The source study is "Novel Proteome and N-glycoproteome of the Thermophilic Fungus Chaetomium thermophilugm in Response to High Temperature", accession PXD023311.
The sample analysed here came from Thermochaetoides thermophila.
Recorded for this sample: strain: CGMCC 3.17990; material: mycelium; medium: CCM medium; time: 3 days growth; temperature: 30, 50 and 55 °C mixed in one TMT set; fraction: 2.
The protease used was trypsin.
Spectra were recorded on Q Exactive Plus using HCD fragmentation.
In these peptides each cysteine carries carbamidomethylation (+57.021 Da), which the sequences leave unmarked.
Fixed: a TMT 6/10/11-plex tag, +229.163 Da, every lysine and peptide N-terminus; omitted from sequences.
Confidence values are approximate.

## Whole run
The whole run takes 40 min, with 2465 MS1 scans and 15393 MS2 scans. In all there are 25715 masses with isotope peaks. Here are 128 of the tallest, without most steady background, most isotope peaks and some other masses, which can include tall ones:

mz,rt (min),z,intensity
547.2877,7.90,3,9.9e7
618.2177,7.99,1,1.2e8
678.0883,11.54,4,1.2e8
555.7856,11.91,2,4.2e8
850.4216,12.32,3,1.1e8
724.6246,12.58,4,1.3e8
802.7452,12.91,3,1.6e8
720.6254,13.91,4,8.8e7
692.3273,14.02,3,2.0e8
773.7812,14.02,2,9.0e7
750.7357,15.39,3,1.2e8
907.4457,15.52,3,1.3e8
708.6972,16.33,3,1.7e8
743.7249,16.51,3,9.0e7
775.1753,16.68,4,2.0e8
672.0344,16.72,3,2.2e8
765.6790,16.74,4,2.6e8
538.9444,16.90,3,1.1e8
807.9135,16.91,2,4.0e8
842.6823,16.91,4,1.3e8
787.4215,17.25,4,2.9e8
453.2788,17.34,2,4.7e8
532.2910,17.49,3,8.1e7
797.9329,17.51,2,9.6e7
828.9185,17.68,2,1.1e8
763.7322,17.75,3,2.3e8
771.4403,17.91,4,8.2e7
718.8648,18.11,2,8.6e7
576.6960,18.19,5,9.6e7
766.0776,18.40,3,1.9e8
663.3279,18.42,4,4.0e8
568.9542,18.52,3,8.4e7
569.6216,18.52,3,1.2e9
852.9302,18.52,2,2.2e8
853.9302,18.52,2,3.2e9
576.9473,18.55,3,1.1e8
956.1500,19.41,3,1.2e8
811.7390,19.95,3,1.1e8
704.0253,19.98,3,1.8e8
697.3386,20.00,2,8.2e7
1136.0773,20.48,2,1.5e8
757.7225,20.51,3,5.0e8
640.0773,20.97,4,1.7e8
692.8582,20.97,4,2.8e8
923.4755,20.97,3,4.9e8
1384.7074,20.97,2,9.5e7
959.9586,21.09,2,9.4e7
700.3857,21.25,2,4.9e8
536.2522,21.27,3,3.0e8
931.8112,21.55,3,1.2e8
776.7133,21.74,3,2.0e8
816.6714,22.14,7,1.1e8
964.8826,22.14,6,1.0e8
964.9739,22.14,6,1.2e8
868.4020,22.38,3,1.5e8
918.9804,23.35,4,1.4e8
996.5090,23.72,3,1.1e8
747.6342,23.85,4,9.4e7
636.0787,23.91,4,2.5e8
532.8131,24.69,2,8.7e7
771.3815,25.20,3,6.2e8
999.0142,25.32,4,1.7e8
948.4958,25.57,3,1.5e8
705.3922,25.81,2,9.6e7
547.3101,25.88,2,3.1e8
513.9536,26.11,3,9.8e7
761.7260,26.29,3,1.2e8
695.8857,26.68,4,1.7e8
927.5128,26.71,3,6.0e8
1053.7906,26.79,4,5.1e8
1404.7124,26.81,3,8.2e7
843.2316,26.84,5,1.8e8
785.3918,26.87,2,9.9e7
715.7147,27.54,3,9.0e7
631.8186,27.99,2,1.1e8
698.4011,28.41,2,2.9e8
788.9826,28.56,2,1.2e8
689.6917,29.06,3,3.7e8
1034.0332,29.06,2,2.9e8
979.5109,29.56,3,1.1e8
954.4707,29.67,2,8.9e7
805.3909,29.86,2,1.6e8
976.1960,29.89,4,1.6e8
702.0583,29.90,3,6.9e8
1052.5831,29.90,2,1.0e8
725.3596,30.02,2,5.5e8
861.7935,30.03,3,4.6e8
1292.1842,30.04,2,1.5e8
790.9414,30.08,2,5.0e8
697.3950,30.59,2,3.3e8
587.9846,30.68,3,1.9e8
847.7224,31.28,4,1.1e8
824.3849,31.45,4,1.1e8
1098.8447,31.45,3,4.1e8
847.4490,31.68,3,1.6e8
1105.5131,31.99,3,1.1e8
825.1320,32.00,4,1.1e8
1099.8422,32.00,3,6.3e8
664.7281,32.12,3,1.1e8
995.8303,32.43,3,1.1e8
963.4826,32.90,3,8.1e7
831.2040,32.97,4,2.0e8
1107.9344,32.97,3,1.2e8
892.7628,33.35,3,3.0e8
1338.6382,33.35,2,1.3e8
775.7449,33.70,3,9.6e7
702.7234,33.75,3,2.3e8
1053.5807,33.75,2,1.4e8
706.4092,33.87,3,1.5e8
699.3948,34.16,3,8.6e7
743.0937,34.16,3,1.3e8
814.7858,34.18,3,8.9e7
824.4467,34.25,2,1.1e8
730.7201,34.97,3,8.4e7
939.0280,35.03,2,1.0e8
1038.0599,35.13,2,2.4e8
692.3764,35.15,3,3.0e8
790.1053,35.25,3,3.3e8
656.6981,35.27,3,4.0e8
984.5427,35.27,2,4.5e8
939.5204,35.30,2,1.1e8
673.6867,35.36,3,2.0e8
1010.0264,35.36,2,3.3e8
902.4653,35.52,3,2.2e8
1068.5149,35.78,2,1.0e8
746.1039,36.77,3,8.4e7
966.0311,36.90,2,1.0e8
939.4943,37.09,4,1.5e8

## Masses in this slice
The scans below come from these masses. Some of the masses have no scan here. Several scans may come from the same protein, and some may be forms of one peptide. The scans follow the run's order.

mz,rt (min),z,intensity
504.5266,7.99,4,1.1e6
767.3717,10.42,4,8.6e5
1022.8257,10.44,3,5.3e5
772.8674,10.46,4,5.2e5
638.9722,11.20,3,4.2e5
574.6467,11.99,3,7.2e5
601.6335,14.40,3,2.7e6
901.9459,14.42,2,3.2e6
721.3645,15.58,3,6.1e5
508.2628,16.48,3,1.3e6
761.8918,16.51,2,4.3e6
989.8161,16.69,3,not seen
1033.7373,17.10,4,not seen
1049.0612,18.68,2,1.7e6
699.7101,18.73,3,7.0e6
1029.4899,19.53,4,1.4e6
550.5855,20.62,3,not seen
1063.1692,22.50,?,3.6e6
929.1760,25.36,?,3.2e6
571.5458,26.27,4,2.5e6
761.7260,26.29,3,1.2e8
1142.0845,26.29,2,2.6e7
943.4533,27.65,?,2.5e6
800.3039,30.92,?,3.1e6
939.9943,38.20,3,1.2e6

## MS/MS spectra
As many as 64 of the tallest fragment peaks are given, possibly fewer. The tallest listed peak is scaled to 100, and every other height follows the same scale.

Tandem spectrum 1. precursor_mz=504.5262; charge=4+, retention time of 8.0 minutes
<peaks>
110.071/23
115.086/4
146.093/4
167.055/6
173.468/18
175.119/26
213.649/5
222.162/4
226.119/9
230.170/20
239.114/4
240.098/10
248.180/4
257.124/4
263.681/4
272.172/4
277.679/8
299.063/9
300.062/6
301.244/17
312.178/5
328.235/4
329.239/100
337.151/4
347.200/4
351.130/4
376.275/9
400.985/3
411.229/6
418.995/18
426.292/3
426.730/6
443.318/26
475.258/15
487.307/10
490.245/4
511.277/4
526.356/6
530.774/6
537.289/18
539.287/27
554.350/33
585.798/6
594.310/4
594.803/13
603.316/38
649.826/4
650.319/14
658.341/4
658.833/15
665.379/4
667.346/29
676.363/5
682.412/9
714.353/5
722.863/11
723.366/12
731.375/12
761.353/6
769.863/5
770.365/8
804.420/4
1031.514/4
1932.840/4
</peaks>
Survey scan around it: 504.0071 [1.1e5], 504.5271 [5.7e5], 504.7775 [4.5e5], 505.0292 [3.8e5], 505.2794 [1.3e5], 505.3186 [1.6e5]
Peptide: VPQQQQQQQRPQHR
P(correct): 0.99
Ion assignments: 175.12 y1 | 312.18 y2 | 537.29 y4 | 347.20 y5²⁺ | 411.23 y6²⁺ | 475.26 y7²⁺ | 539.29 y8²⁺ | 603.32 y9²⁺ | 667.35 y10²⁺ | 731.38 y11²⁺ | 329.24 b1 | 426.29 b2 | 554.35 b3 | 682.41 b4 | 676.36 y5-NH3 | 804.42 y6-NH3 | 530.77 y8-NH3²⁺ | 594.80 y9-NH3²⁺ | 658.83 y10-NH3²⁺ | 722.86 y11-NH3²⁺ | 665.38 b4-NH3 | 301.24 a1 | 526.36 a3 | 226.12 PQ internal | 257.12 QQ internal | 110.07 immonium H | 230.17 intact tag | 723.37 y11-NH3²⁺ M+1

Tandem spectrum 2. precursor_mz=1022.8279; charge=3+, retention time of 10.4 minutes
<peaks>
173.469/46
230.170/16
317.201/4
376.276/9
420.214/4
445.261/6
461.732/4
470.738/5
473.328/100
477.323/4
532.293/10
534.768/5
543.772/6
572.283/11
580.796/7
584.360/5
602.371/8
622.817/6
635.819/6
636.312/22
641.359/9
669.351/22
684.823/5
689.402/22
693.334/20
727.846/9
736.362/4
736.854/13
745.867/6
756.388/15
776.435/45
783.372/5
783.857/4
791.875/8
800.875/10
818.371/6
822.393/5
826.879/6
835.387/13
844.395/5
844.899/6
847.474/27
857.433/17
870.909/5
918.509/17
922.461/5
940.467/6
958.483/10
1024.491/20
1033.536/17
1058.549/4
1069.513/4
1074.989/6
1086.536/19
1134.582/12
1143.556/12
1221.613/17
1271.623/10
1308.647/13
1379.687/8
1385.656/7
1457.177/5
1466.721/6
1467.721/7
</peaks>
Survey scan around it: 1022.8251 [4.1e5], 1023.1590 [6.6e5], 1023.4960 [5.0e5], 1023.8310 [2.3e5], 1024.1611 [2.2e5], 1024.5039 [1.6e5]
Peptide: SQSHSTTQGQNSQSASSTDAASSEPK
P(correct): 0.99
Ion assignments: 376.28 y1 | 473.33 y2 | 602.37 y3 | 689.40 y4 | 776.44 y5 | 847.47 y6 | 918.51 y7 | 1033.54 y8 | 1134.58 y9 | 1221.61 y10 | 1308.65 y11 | 1379.69 y12 | 1466.72 y13 | 317.20 b1 | 445.26 b2 | 532.29 b3 | 669.35 b4 | 756.39 b5 | 857.43 b6 | 958.48 b7 | 1086.54 b8 | 543.77 b8²⁺ | 1143.56 b9 | 572.28 b9²⁺ | 1271.62 b10 | 636.31 b10²⁺ | 1385.66 b11 | 693.33 b11²⁺ | 736.85 b12²⁺ | 800.88 b13²⁺ | 844.40 b14²⁺ | 1074.99 b19²⁺ | 584.36 y3-H2O | 420.21 b6-H2O²⁺ | 940.47 b7-H2O | 470.74 b7-H2O²⁺ | 1069.51 b8-NH3 | 534.77 b8-H2O²⁺ | 684.82 b11-NH3²⁺ | 727.85 b12-H2O²⁺ | 791.88 b13-H2O²⁺ | 835.39 b14-H2O²⁺ | 870.91 b15-H2O²⁺ | 641.36 a4 | 1058.55 a8 | 230.17 intact tag | 844.90 b14²⁺ M+1 | 1467.72 y13 M+1

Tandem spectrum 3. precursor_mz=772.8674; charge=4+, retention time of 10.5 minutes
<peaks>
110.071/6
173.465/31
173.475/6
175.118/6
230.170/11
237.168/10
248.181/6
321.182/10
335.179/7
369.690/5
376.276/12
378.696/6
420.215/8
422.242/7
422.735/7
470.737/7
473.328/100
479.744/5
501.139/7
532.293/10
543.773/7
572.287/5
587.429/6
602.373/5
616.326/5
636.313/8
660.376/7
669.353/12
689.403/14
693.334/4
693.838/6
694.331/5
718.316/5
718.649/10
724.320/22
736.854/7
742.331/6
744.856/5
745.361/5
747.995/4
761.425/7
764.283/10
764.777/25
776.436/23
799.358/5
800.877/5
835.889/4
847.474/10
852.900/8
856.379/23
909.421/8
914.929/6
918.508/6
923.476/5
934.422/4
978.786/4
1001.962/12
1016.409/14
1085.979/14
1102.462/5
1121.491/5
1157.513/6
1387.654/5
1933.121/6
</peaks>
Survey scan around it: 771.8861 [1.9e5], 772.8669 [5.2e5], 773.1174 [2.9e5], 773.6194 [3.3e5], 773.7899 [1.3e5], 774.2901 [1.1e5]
Against scan 2, this peptide measures about 21.98 Da heavier. Shared peaks include that scan's b13²⁺, y1, y2, y3, y4, y5, y6 and y7. Shifted by that mass, divided by the ion's charge: scan 2's b19²⁺ to 1085.98.
Peptide: SQSHSTTQGQNSQSASSTDAASSEPK and a sodium ion in place of a proton (+21.982 Da), position not fixed by the fragments
P(correct): 0.90
Ion assignments: 376.28 y1 | 473.33 y2 | 237.17 y2²⁺ | 602.37 y3 | 689.40 y4 | 776.44 y5 | 847.47 y6 | 918.51 y7 | 744.86 y13²⁺ | 909.42 y16²⁺ | 1001.96 y18²⁺ | 532.29 b3 | 669.35 b4 | 335.18 b4²⁺ | 378.70 b5²⁺ | 479.74 b7²⁺ | 543.77 b8²⁺ | 572.29 b9²⁺ | 636.31 b10²⁺ | 693.33 b11²⁺ | 736.85 b12²⁺ | 800.88 b13²⁺ | 1085.98 b19²⁺ | 1121.49 b20²⁺ | 369.69 b5-H2O²⁺ | 420.22 b6-H2O²⁺ | 470.74 b7-H2O²⁺ | 835.89 b14-NH3²⁺ | 110.07 immonium H | 230.17 intact tag | 693.84 b11²⁺ M+1 | 745.36 y13²⁺ M+1

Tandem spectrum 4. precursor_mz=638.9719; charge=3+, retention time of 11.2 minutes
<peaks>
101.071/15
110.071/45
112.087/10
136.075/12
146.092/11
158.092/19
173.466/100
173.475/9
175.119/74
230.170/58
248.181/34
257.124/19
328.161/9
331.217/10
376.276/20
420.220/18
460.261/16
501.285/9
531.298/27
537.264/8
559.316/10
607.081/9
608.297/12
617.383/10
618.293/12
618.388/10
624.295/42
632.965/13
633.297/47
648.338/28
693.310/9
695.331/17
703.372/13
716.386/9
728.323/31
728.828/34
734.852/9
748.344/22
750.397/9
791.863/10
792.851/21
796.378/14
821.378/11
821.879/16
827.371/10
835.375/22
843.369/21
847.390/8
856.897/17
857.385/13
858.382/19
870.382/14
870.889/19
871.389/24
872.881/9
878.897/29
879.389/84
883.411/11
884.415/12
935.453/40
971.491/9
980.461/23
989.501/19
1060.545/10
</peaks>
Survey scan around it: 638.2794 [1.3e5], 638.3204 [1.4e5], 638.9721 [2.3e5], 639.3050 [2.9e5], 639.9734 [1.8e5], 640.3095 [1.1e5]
Peptide: STTETADPSTSATSSSR
P(correct): 0.90
Ion assignments: 175.12 y1 | 537.26 y5 | 608.30 y6 | 695.33 y7 | 796.38 y8 | 883.41 y9 | 980.46 y10 | 648.34 b4 | 935.45 b7 | 158.09 y1-NH3 | 501.29 b3-H2O | 632.97 precursor-H2O³⁺ | 633.30 precursor-NH3³⁺ | 112.09 immonium R-NH3 | 230.17 intact tag | 884.42 y9 M+1

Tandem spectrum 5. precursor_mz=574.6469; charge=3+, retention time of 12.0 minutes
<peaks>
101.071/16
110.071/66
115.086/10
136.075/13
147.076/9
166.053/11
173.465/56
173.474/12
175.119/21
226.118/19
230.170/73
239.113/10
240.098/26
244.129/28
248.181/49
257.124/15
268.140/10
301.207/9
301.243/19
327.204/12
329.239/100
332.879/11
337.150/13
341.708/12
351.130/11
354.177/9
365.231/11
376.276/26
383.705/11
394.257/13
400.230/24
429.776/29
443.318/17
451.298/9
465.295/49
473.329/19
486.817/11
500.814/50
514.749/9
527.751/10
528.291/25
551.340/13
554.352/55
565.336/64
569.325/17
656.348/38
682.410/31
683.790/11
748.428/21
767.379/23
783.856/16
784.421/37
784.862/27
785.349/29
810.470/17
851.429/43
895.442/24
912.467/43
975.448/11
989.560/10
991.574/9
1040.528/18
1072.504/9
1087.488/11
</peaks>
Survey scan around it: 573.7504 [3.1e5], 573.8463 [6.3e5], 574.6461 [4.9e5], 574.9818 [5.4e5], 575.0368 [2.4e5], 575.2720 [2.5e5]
Compared with scan 1, this peptide measures about 293.16 Da lighter. Recurring here: scan 1's b1, b3 and b4. Shifted by that mass: scan 1's y4 to 244.13 (y2 here).
Peptide: VPQQQQQQQRPQ
P(correct): 0.99
Ion assignments: 147.08 y1 | 244.13 y2 | 400.23 y3 | 528.29 y4 | 656.35 y5 | 912.47 y7 | 1040.53 y8 | 329.24 b1 | 554.35 b3 | 682.41 b4 | 810.47 b5 | 226.12 y2-H2O | 767.38 y6-NH3 | 895.44 y7-NH3 | 301.24 a1 | 354.18 PQQ internal | 101.07 immonium Q | 230.17 intact tag

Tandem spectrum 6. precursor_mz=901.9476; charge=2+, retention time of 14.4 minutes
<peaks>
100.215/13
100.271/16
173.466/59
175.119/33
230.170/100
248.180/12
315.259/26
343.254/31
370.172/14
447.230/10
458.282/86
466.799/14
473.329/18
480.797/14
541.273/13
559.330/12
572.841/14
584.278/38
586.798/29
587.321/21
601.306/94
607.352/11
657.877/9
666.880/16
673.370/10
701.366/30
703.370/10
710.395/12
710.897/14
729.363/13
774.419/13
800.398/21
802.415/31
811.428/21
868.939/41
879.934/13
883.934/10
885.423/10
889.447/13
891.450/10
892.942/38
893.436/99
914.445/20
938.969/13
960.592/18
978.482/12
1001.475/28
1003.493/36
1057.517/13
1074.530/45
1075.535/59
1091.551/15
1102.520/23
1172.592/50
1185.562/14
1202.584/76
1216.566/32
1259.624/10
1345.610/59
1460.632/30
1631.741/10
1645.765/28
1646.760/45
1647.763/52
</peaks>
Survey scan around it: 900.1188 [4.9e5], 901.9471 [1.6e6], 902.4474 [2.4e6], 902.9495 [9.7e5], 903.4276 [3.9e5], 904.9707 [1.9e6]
Peptide: LDENTSNAQPGSQGR
P(correct): 0.99
Ion assignments: 175.12 y1 | 447.23 y4 | 601.31 y6 | 729.36 y7 | 800.40 y8 | 914.45 y9 | 1001.48 y10 | 1102.52 y11 | 1216.57 y12 | 1345.61 y13 | 1460.63 y14 | 343.25 b1 | 458.28 b2 | 587.32 b3 | 701.37 b4 | 802.42 b5 | 889.45 b6 | 1003.49 b7 | 1074.53 b8 | 1202.58 b9 | 584.28 y6-NH3 | 1185.56 b9-NH3 | 315.26 a1 | 559.33 a3 | 673.37 a4 | 774.42 a5 | 892.94 precursor-H2O²⁺ | 893.44 precursor-NH3²⁺ | 370.17 QPGS internal | 230.17 intact tag | 1075.54 b8 M+1

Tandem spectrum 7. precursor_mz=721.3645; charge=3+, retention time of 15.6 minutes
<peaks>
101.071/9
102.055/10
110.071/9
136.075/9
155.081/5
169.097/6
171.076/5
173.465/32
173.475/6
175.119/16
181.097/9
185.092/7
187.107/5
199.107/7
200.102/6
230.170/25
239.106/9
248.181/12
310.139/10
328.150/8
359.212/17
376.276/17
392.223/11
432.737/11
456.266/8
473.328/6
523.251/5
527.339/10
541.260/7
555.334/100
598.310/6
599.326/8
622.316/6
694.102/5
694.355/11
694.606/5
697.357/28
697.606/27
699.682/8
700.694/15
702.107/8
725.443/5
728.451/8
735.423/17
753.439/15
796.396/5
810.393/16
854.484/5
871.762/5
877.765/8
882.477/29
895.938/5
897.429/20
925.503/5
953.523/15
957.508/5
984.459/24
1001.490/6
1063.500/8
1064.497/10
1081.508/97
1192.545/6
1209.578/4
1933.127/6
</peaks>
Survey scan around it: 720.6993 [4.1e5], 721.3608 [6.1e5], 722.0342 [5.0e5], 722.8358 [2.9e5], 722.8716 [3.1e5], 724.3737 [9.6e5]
Peptide: EPVPTEAQPSSSTSSTTAR
P(correct): 0.99
Ion assignments: 175.12 y1 | 622.32 y6 | 810.39 y8 | 897.43 y9 | 984.46 y10 | 1081.51 y11 | 541.26 y11²⁺ | 1209.58 y12 | 359.21 b1 | 456.27 b2 | 555.33 b3 | 753.44 b5 | 882.48 b6 | 953.52 b7 | 1063.50 y11-H2O | 1192.55 y12-NH3 | 735.42 b5-H2O | 527.34 a3 | 725.44 a5 | 854.48 a6 | 181.10 PT-H2O internal | 185.09 PS internal | 199.11 PT internal | 200.10 AQ internal | 310.14 PTE-H2O internal | 328.15 PTE internal | 101.07 immonium Q | 102.06 immonium E | 230.17 intact tag | 1064.50 y11-H2O M+1

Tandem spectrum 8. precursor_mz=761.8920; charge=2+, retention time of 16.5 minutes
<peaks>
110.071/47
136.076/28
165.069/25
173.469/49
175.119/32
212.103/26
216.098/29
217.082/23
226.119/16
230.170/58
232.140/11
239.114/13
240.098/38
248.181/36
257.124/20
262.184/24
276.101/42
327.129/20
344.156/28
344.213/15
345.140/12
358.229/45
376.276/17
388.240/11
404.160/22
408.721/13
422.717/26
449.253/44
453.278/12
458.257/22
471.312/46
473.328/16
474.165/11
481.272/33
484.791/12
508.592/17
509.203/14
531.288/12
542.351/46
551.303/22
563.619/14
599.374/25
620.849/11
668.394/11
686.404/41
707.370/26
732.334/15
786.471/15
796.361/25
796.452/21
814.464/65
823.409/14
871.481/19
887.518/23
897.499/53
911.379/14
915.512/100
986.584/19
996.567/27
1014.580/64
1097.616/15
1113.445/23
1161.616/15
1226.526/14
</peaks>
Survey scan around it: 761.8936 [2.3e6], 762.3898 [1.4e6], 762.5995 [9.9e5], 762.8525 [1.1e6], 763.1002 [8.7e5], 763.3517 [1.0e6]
Peptide: QIAGSQTVM(+15.99)QQS
P(correct): 0.99
Ion assignments: 509.20 y4 | 358.23 b1 | 471.31 b2 | 542.35 b3 | 599.37 b4 | 686.40 b5 | 814.46 b6 | 915.51 b7 | 1014.58 b8 | 1161.62 b9 | 216.10 y2-H2O | 217.08 y2-NH3 | 344.16 y3-H2O | 345.14 y3-NH3 | 668.39 b5-H2O | 796.45 b6-H2O | 897.50 b7-H2O | 996.57 b8-H2O | 1097.62 b9-CH4SO | 786.47 a6 | 887.52 a7 | 986.58 a8 | 404.16 M(+15.99)QQ internal | 230.17 intact tag

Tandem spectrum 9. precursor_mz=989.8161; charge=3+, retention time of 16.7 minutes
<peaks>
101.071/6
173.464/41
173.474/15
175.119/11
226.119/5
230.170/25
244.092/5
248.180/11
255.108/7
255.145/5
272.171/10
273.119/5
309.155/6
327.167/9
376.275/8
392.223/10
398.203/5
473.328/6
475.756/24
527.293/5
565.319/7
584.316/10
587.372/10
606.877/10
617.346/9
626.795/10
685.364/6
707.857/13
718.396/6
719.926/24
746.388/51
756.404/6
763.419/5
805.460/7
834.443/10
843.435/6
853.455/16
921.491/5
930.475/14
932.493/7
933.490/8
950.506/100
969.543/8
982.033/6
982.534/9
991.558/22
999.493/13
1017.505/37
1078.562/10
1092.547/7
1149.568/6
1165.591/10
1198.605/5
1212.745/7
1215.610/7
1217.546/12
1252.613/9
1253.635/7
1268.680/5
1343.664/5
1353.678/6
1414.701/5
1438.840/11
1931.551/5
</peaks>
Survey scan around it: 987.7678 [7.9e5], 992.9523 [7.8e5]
Peptide: TATNEPSSPTQAAETSSQPPATGPSAPR
P(correct): 0.99
Ion assignments: 175.12 y1 | 272.17 y2 | 527.29 y5 | 584.32 y6 | 685.36 y7 | 756.40 y8 | 853.46 y9 | 950.51 y10 | 475.76 y10²⁺ | 1078.56 y11 | 1165.59 y12 | 1353.68 y14 | 617.35 b4 | 746.39 b5 | 843.44 b6 | 930.48 b7 | 1017.51 b8 | 1215.61 b10 | 1343.66 b11 | 1414.70 b12 | 255.15 y2-NH3 | 932.49 y10-H2O | 999.49 b8-H2O | 718.40 a5 | 226.12 QP internal | 244.09 NE internal | 309.16 PTQ-H2O internal | 327.17 PTQ internal | 398.20 PTQA internal | 101.07 immonium Q | 230.17 intact tag | 933.49 y10-H2O M+1

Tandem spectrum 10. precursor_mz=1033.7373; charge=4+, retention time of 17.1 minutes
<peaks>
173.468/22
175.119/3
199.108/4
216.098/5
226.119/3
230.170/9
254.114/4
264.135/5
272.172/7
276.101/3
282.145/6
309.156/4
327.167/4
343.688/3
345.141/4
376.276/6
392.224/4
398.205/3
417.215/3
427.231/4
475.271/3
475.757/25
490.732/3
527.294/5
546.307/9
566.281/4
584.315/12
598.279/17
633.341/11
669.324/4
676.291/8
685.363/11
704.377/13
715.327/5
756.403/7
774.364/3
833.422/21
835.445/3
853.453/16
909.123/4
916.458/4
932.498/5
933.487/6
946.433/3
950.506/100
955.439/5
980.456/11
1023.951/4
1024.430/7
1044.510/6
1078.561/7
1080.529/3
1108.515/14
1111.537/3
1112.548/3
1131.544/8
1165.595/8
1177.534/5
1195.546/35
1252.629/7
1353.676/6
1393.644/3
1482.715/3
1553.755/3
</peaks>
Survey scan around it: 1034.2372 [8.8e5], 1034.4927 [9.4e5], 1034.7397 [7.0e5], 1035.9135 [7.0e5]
Peptide: GSTASAEM(+15.99)QSPTTATNEPSSPTQAAETSSQPPATGPSAPR isolated at M+1
P(correct): 0.95
Ion assignments: 175.12 y1 | 272.17 y2 | 527.29 y5 | 584.32 y6 | 685.36 y7 | 756.40 y8 | 853.45 y9 | 427.23 y9²⁺ | 950.51 y10 | 475.76 y10²⁺ | 1078.56 y11 | 1165.60 y12 | 1252.63 y13 | 1353.68 y14 | 1482.72 y15 | 1553.76 y16 | 1111.54 y23²⁺ | 475.27 b3 | 546.31 b4 | 633.34 b5 | 704.38 b6 | 833.42 b7 | 980.46 b8 | 1108.52 b9 | 1195.55 b10 | 1393.64 b12 | 835.45 y9-H2O | 932.50 y10-H2O | 933.49 y10-NH3 | 916.46 b8-CH4SO | 1044.51 b9-CH4SO | 1131.54 b10-CH4SO | 1177.53 b10-H2O | 199.11 PT internal | 216.10 QS internal | 226.12 QP internal | 276.10 M(+15.99)Q internal | 309.16 PTQ-H2O internal | 327.17 PTQ internal | 345.14 TNE internal | 398.21 PTQA internal | 230.17 intact tag

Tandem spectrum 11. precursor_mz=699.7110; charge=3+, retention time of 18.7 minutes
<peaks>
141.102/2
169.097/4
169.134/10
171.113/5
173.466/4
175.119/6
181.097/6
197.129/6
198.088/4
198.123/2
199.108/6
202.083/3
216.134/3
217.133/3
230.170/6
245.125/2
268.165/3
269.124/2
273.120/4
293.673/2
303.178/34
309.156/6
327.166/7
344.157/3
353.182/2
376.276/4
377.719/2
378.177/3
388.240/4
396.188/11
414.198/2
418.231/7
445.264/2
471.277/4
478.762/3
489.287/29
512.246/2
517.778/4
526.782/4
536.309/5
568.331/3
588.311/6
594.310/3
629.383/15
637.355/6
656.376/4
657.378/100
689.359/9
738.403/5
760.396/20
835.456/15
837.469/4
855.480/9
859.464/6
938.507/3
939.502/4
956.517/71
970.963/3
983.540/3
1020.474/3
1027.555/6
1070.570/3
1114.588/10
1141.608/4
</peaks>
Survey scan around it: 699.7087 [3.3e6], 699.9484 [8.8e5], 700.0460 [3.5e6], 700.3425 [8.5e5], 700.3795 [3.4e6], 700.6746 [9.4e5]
Peptide: SATPAPTQSAPVATGIDQR
P(correct): 0.99
Ion assignments: 175.12 y1 | 303.18 y2 | 588.31 y5 | 689.36 y6 | 760.40 y7 | 859.46 y8 | 956.52 y9 | 478.76 y9²⁺ | 1027.56 y10 | 1114.59 y11 | 594.31 y18³⁺ | 388.24 b2 | 489.29 b3 | 657.38 b5 | 855.48 b7 | 983.54 b8 | 1070.57 b9 | 1141.61 b10 | 938.51 y9-H2O | 471.28 b3-H2O | 568.33 b4-H2O | 837.47 b7-H2O | 629.38 a5 | 141.10 PA-CO internal | 169.10 PA internal | 169.13 PV-CO internal | 171.11 VA internal | 181.10 TP-H2O internal | 197.13 PV internal | 199.11 TP internal | 268.17 APV internal | 309.16 PTQ-H2O internal | 327.17 PTQ internal | 414.20 PTQS internal | 230.17 intact tag

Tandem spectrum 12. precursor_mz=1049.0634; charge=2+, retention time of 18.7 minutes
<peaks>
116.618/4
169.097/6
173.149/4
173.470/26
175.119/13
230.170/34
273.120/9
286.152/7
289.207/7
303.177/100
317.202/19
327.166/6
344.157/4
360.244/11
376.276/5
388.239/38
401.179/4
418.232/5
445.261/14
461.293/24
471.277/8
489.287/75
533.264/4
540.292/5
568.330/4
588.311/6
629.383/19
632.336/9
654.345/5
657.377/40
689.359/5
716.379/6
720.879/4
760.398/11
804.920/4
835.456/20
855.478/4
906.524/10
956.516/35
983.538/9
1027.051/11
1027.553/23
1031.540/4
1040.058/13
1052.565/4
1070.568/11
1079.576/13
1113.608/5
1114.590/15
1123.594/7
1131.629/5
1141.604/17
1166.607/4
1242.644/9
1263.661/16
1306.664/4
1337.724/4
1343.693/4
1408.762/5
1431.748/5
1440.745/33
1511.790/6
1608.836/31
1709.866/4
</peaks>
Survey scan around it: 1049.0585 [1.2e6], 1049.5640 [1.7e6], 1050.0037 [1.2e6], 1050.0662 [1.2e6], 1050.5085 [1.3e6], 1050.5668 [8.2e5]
Same neutral mass as scan 11, at another charge and at about the same time. The peaks in common include scan 11's y1, y2, y5, y6, y7, y9, y10 and y11.
Peptide: SATPAPTQSAPVATGIDQR
P(correct): 0.99
Ion assignments: 175.12 y1 | 303.18 y2 | 588.31 y5 | 689.36 y6 | 760.40 y7 | 956.52 y9 | 1027.55 y10 | 1114.59 y11 | 1242.64 y12 | 1343.69 y13 | 1440.75 y14 | 720.88 y14²⁺ | 1511.79 y15 | 1608.84 y16 | 804.92 y16²⁺ | 317.20 b1 | 388.24 b2 | 489.29 b3 | 657.38 b5 | 855.48 b7 | 983.54 b8 | 1070.57 b9 | 1141.60 b10 | 1337.72 b12 | 1408.76 b13 | 286.15 y2-NH3 | 401.18 y3-NH3 | 471.28 b3-H2O | 568.33 b4-H2O | 1052.57 b9-H2O | 1123.59 b10-H2O | 289.21 a1 | 360.24 a2 | 461.29 a3 | 629.38 a5 | 1113.61 a10 | 1040.06 precursor-H2O²⁺ | 169.10 PA internal | 327.17 PTQ internal | 230.17 intact tag

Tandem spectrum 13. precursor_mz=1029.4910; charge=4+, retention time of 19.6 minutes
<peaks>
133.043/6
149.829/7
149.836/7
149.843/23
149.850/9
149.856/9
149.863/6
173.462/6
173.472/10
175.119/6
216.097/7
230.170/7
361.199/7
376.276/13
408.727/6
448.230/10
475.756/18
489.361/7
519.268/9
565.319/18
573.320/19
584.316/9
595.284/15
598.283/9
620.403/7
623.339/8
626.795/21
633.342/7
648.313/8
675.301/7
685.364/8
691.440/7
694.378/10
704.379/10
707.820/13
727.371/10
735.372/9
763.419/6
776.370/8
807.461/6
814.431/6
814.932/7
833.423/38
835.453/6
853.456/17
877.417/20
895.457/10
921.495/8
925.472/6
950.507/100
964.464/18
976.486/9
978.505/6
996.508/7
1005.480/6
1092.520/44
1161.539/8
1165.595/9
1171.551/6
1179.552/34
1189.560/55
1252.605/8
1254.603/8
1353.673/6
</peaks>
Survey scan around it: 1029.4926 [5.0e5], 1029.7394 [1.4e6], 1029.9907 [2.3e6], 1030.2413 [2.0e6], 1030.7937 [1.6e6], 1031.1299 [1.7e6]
Against scan 9, this peptide measures about 1147.51 Da heavier. The peaks in common include scan 9's y1, y6, y7, y9, y10, y10²⁺, y12 and y14.
Peptide: GSTASAEMQSPTTATNEPSSPTQAAETSSQPPATGPSAPR
P(correct): 0.90
Ion assignments: 175.12 y1 | 584.32 y6 | 685.36 y7 | 853.46 y9 | 950.51 y10 | 475.76 y10²⁺ | 1165.60 y12 | 1353.67 y14 | 633.34 b5 | 704.38 b6 | 833.42 b7 | 964.46 b8 | 1092.52 b9 | 1179.55 b10 | 1161.54 b10-H2O | 216.10 QS internal | 598.28 PSSPTQ internal | 230.17 intact tag

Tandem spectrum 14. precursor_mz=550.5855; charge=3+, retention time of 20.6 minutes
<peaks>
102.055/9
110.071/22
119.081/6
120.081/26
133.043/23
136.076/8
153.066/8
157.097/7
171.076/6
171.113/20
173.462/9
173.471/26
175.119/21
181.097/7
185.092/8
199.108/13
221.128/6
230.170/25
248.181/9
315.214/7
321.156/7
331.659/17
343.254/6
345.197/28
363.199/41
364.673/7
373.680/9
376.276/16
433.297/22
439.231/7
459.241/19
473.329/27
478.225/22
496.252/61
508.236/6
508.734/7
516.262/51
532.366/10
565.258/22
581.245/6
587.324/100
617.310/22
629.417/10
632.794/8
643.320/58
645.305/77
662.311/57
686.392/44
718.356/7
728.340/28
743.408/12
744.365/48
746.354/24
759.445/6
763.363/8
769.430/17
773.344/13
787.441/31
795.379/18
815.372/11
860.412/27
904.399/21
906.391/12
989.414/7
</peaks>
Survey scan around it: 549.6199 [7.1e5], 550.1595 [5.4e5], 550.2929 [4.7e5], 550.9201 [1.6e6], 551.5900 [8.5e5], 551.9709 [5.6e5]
Peptide: N(+0.98)GGGETCTFGTYR
P(correct): 0.99
Ion assignments: 175.12 y1 | 439.23 y3 | 496.25 y4 | 643.32 y5 | 744.37 y6 | 904.40 y7 | 345.20 b1 | 459.24 b3 | 516.26 b4 | 645.31 b5 | 746.35 b6 | 906.39 b7 | 321.16 y2-NH3 | 728.34 b6-H2O | 989.41 b8-H2O | 617.31 a5 | 718.36 a6 | 102.06 immonium E | 120.08 immonium F | 133.04 immonium C(cam) | 136.08 immonium Y | 230.17 intact tag

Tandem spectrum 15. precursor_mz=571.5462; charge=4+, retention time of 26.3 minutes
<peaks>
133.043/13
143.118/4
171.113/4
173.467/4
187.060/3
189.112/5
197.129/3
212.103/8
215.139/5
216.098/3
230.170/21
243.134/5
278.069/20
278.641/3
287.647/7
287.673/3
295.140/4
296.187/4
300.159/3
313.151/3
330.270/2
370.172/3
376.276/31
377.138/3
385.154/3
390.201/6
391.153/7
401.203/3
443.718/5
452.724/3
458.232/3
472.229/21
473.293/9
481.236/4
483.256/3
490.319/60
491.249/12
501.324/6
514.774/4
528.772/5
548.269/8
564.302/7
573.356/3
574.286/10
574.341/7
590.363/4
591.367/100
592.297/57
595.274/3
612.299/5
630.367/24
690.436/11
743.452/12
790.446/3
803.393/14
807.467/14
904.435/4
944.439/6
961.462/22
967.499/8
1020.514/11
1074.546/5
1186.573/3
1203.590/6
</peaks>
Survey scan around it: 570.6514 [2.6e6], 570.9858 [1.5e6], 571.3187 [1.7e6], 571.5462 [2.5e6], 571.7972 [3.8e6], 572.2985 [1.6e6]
Peptide: CTTPNTGIEICN(+0.98)VTNK isolated at M+2
P(correct): 0.85
Ion assignments: 376.28 y1 | 490.32 y2 | 591.37 y3 | 296.19 y3²⁺ | 690.44 y4 | 390.20 b1 | 491.25 b2 | 592.30 b3 | 803.39 b5 | 904.44 b6 | 961.46 b7 | 1074.55 b8 | 1203.59 b9 | 473.29 y2-NH3 | 573.36 y3-H2O | 574.34 y3-NH3 | 287.67 y3-NH3²⁺ | 574.29 b3-H2O | 944.44 b7-NH3 | 564.30 a3 | 143.12 GI-CO internal | 171.11 GI internal | 212.10 PN internal | 215.14 IE-CO internal | 216.10 NT internal | 243.13 IE internal | 295.14 TPN-H2O internal | 313.15 TPN internal | 370.17 PNTG internal | 401.20 TGIE internal | 483.26 PNTGI internal | 612.30 PNTGIE internal | 133.04 immonium C(cam) | 230.17 intact tag

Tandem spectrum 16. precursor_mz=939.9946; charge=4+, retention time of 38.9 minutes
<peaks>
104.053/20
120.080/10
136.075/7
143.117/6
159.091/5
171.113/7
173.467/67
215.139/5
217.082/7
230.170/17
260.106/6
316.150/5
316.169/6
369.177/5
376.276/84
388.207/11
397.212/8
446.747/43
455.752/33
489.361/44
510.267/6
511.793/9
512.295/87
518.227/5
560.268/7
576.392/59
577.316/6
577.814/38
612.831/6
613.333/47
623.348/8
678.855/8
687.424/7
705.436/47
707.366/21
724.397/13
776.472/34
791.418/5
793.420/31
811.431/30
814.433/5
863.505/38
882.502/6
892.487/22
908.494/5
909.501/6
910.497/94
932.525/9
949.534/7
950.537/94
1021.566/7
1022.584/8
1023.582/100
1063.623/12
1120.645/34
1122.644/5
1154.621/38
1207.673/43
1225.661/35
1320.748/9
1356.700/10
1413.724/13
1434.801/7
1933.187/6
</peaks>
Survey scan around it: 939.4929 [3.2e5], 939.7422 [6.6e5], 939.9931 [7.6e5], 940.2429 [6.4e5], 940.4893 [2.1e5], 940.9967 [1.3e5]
Peptide: unknown

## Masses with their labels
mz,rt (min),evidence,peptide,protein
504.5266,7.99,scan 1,VPQQQQQQQRPQHR,Uncharacterized protein (G0S1E9)
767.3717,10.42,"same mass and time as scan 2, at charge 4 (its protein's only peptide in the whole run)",SQSHSTTQGQNSQSASSTDAASSEPK,Uncharacterized protein (G0SHC5) (rests on one peptide)
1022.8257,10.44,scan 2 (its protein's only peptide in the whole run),SQSHSTTQGQNSQSASSTDAASSEPK,Uncharacterized protein (G0SHC5) (rests on one peptide)
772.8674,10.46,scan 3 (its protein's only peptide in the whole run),"SQSHSTTQGQNSQSASSTDAASSEPK and a sodium ion in place of a proton (+21.982 Da), position not fixed by the fragments",Uncharacterized protein (G0SHC5) (rests on one peptide)
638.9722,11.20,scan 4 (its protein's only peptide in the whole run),STTETADPSTSATSSSR,Uncharacterized protein (G0S132) (rests on one peptide)
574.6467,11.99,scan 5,VPQQQQQQQRPQ,Uncharacterized protein (G0S1E9)
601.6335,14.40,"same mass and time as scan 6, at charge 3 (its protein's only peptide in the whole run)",LDENTSNAQPGSQGR,Dedicator of cytokinesis protein 1 (G0S212) (rests on one peptide)
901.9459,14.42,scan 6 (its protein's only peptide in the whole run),LDENTSNAQPGSQGR,Dedicator of cytokinesis protein 1 (G0S212) (rests on one peptide)
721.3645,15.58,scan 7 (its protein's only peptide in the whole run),EPVPTEAQPSSSTSSTTAR,ABC transporter domain-containing protein (G0S939) (rests on one peptide)
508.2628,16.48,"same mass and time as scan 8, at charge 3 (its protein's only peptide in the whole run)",QIAGSQTVM(+15.99)QQS,Importin-95 (G0S143) (rests on one peptide)
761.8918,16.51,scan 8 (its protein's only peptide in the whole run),QIAGSQTVM(+15.99)QQS,Importin-95 (G0S143) (rests on one peptide)
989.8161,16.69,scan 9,TATNEPSSPTQAAETSSQPPATGPSAPR,Uncharacterized protein (G0S5W5)
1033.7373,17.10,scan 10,GSTASAEM(+15.99)QSPTTATNEPSSPTQAAETSSQPPATGPSAPR isolated at M+1,Uncharacterized protein (G0S5W5)
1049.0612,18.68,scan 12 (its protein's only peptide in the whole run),SATPAPTQSAPVATGIDQR,3-hydroxy-3-methylglutaryl coenzyme A reductase (G0SBZ0) (rests on one peptide)
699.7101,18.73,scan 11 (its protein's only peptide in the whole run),SATPAPTQSAPVATGIDQR,3-hydroxy-3-methylglutaryl coenzyme A reductase (G0SBZ0) (rests on one peptide)
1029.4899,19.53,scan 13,GSTASAEMQSPTTATNEPSSPTQAAETSSQPPATGPSAPR,Uncharacterized protein (G0S5W5)
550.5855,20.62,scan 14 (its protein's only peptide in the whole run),N(+0.98)GGGETCTFGTYR,C3H1-type domain-containing protein (G0S2U2) (rests on one peptide)
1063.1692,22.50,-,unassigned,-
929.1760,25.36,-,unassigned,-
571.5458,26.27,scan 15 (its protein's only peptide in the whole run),CTTPNTGIEICN(+0.98)VTNK isolated at M+2,C3H1-type domain-containing protein (G0S2U2) (rests on one peptide)
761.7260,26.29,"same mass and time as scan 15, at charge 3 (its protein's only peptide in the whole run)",CTTPNTGIEICN(+0.98)VTNK isolated at M+2,C3H1-type domain-containing protein (G0S2U2) (rests on one peptide)
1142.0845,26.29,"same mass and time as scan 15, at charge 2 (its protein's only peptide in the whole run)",CTTPNTGIEICN(+0.98)VTNK isolated at M+2,C3H1-type domain-containing protein (G0S2U2) (rests on one peptide)
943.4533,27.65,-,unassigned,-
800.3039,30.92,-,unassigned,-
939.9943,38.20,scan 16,unassigned,-

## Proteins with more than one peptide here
- Scans 1 and 5: 2 peptides of Uncharacterized protein (CTHT_0013350, G0S1E9, Chaetomium thermophilum). These scans cover residues 181-194 of its 1888 residues.
- Scans 9, 10 and 13: 2 peptides of Uncharacterized protein (CTHT_0033870, G0S5W5, Chaetomium thermophilum). These scans cover residues 11-50 of its 109 residues.
- Scans 14 and 15: 2 peptides of C3H1-type domain-containing protein (CTHT_0018490, G0S2U2, Chaetomium thermophilum). These scans cover residues 31-59 of its 162 residues.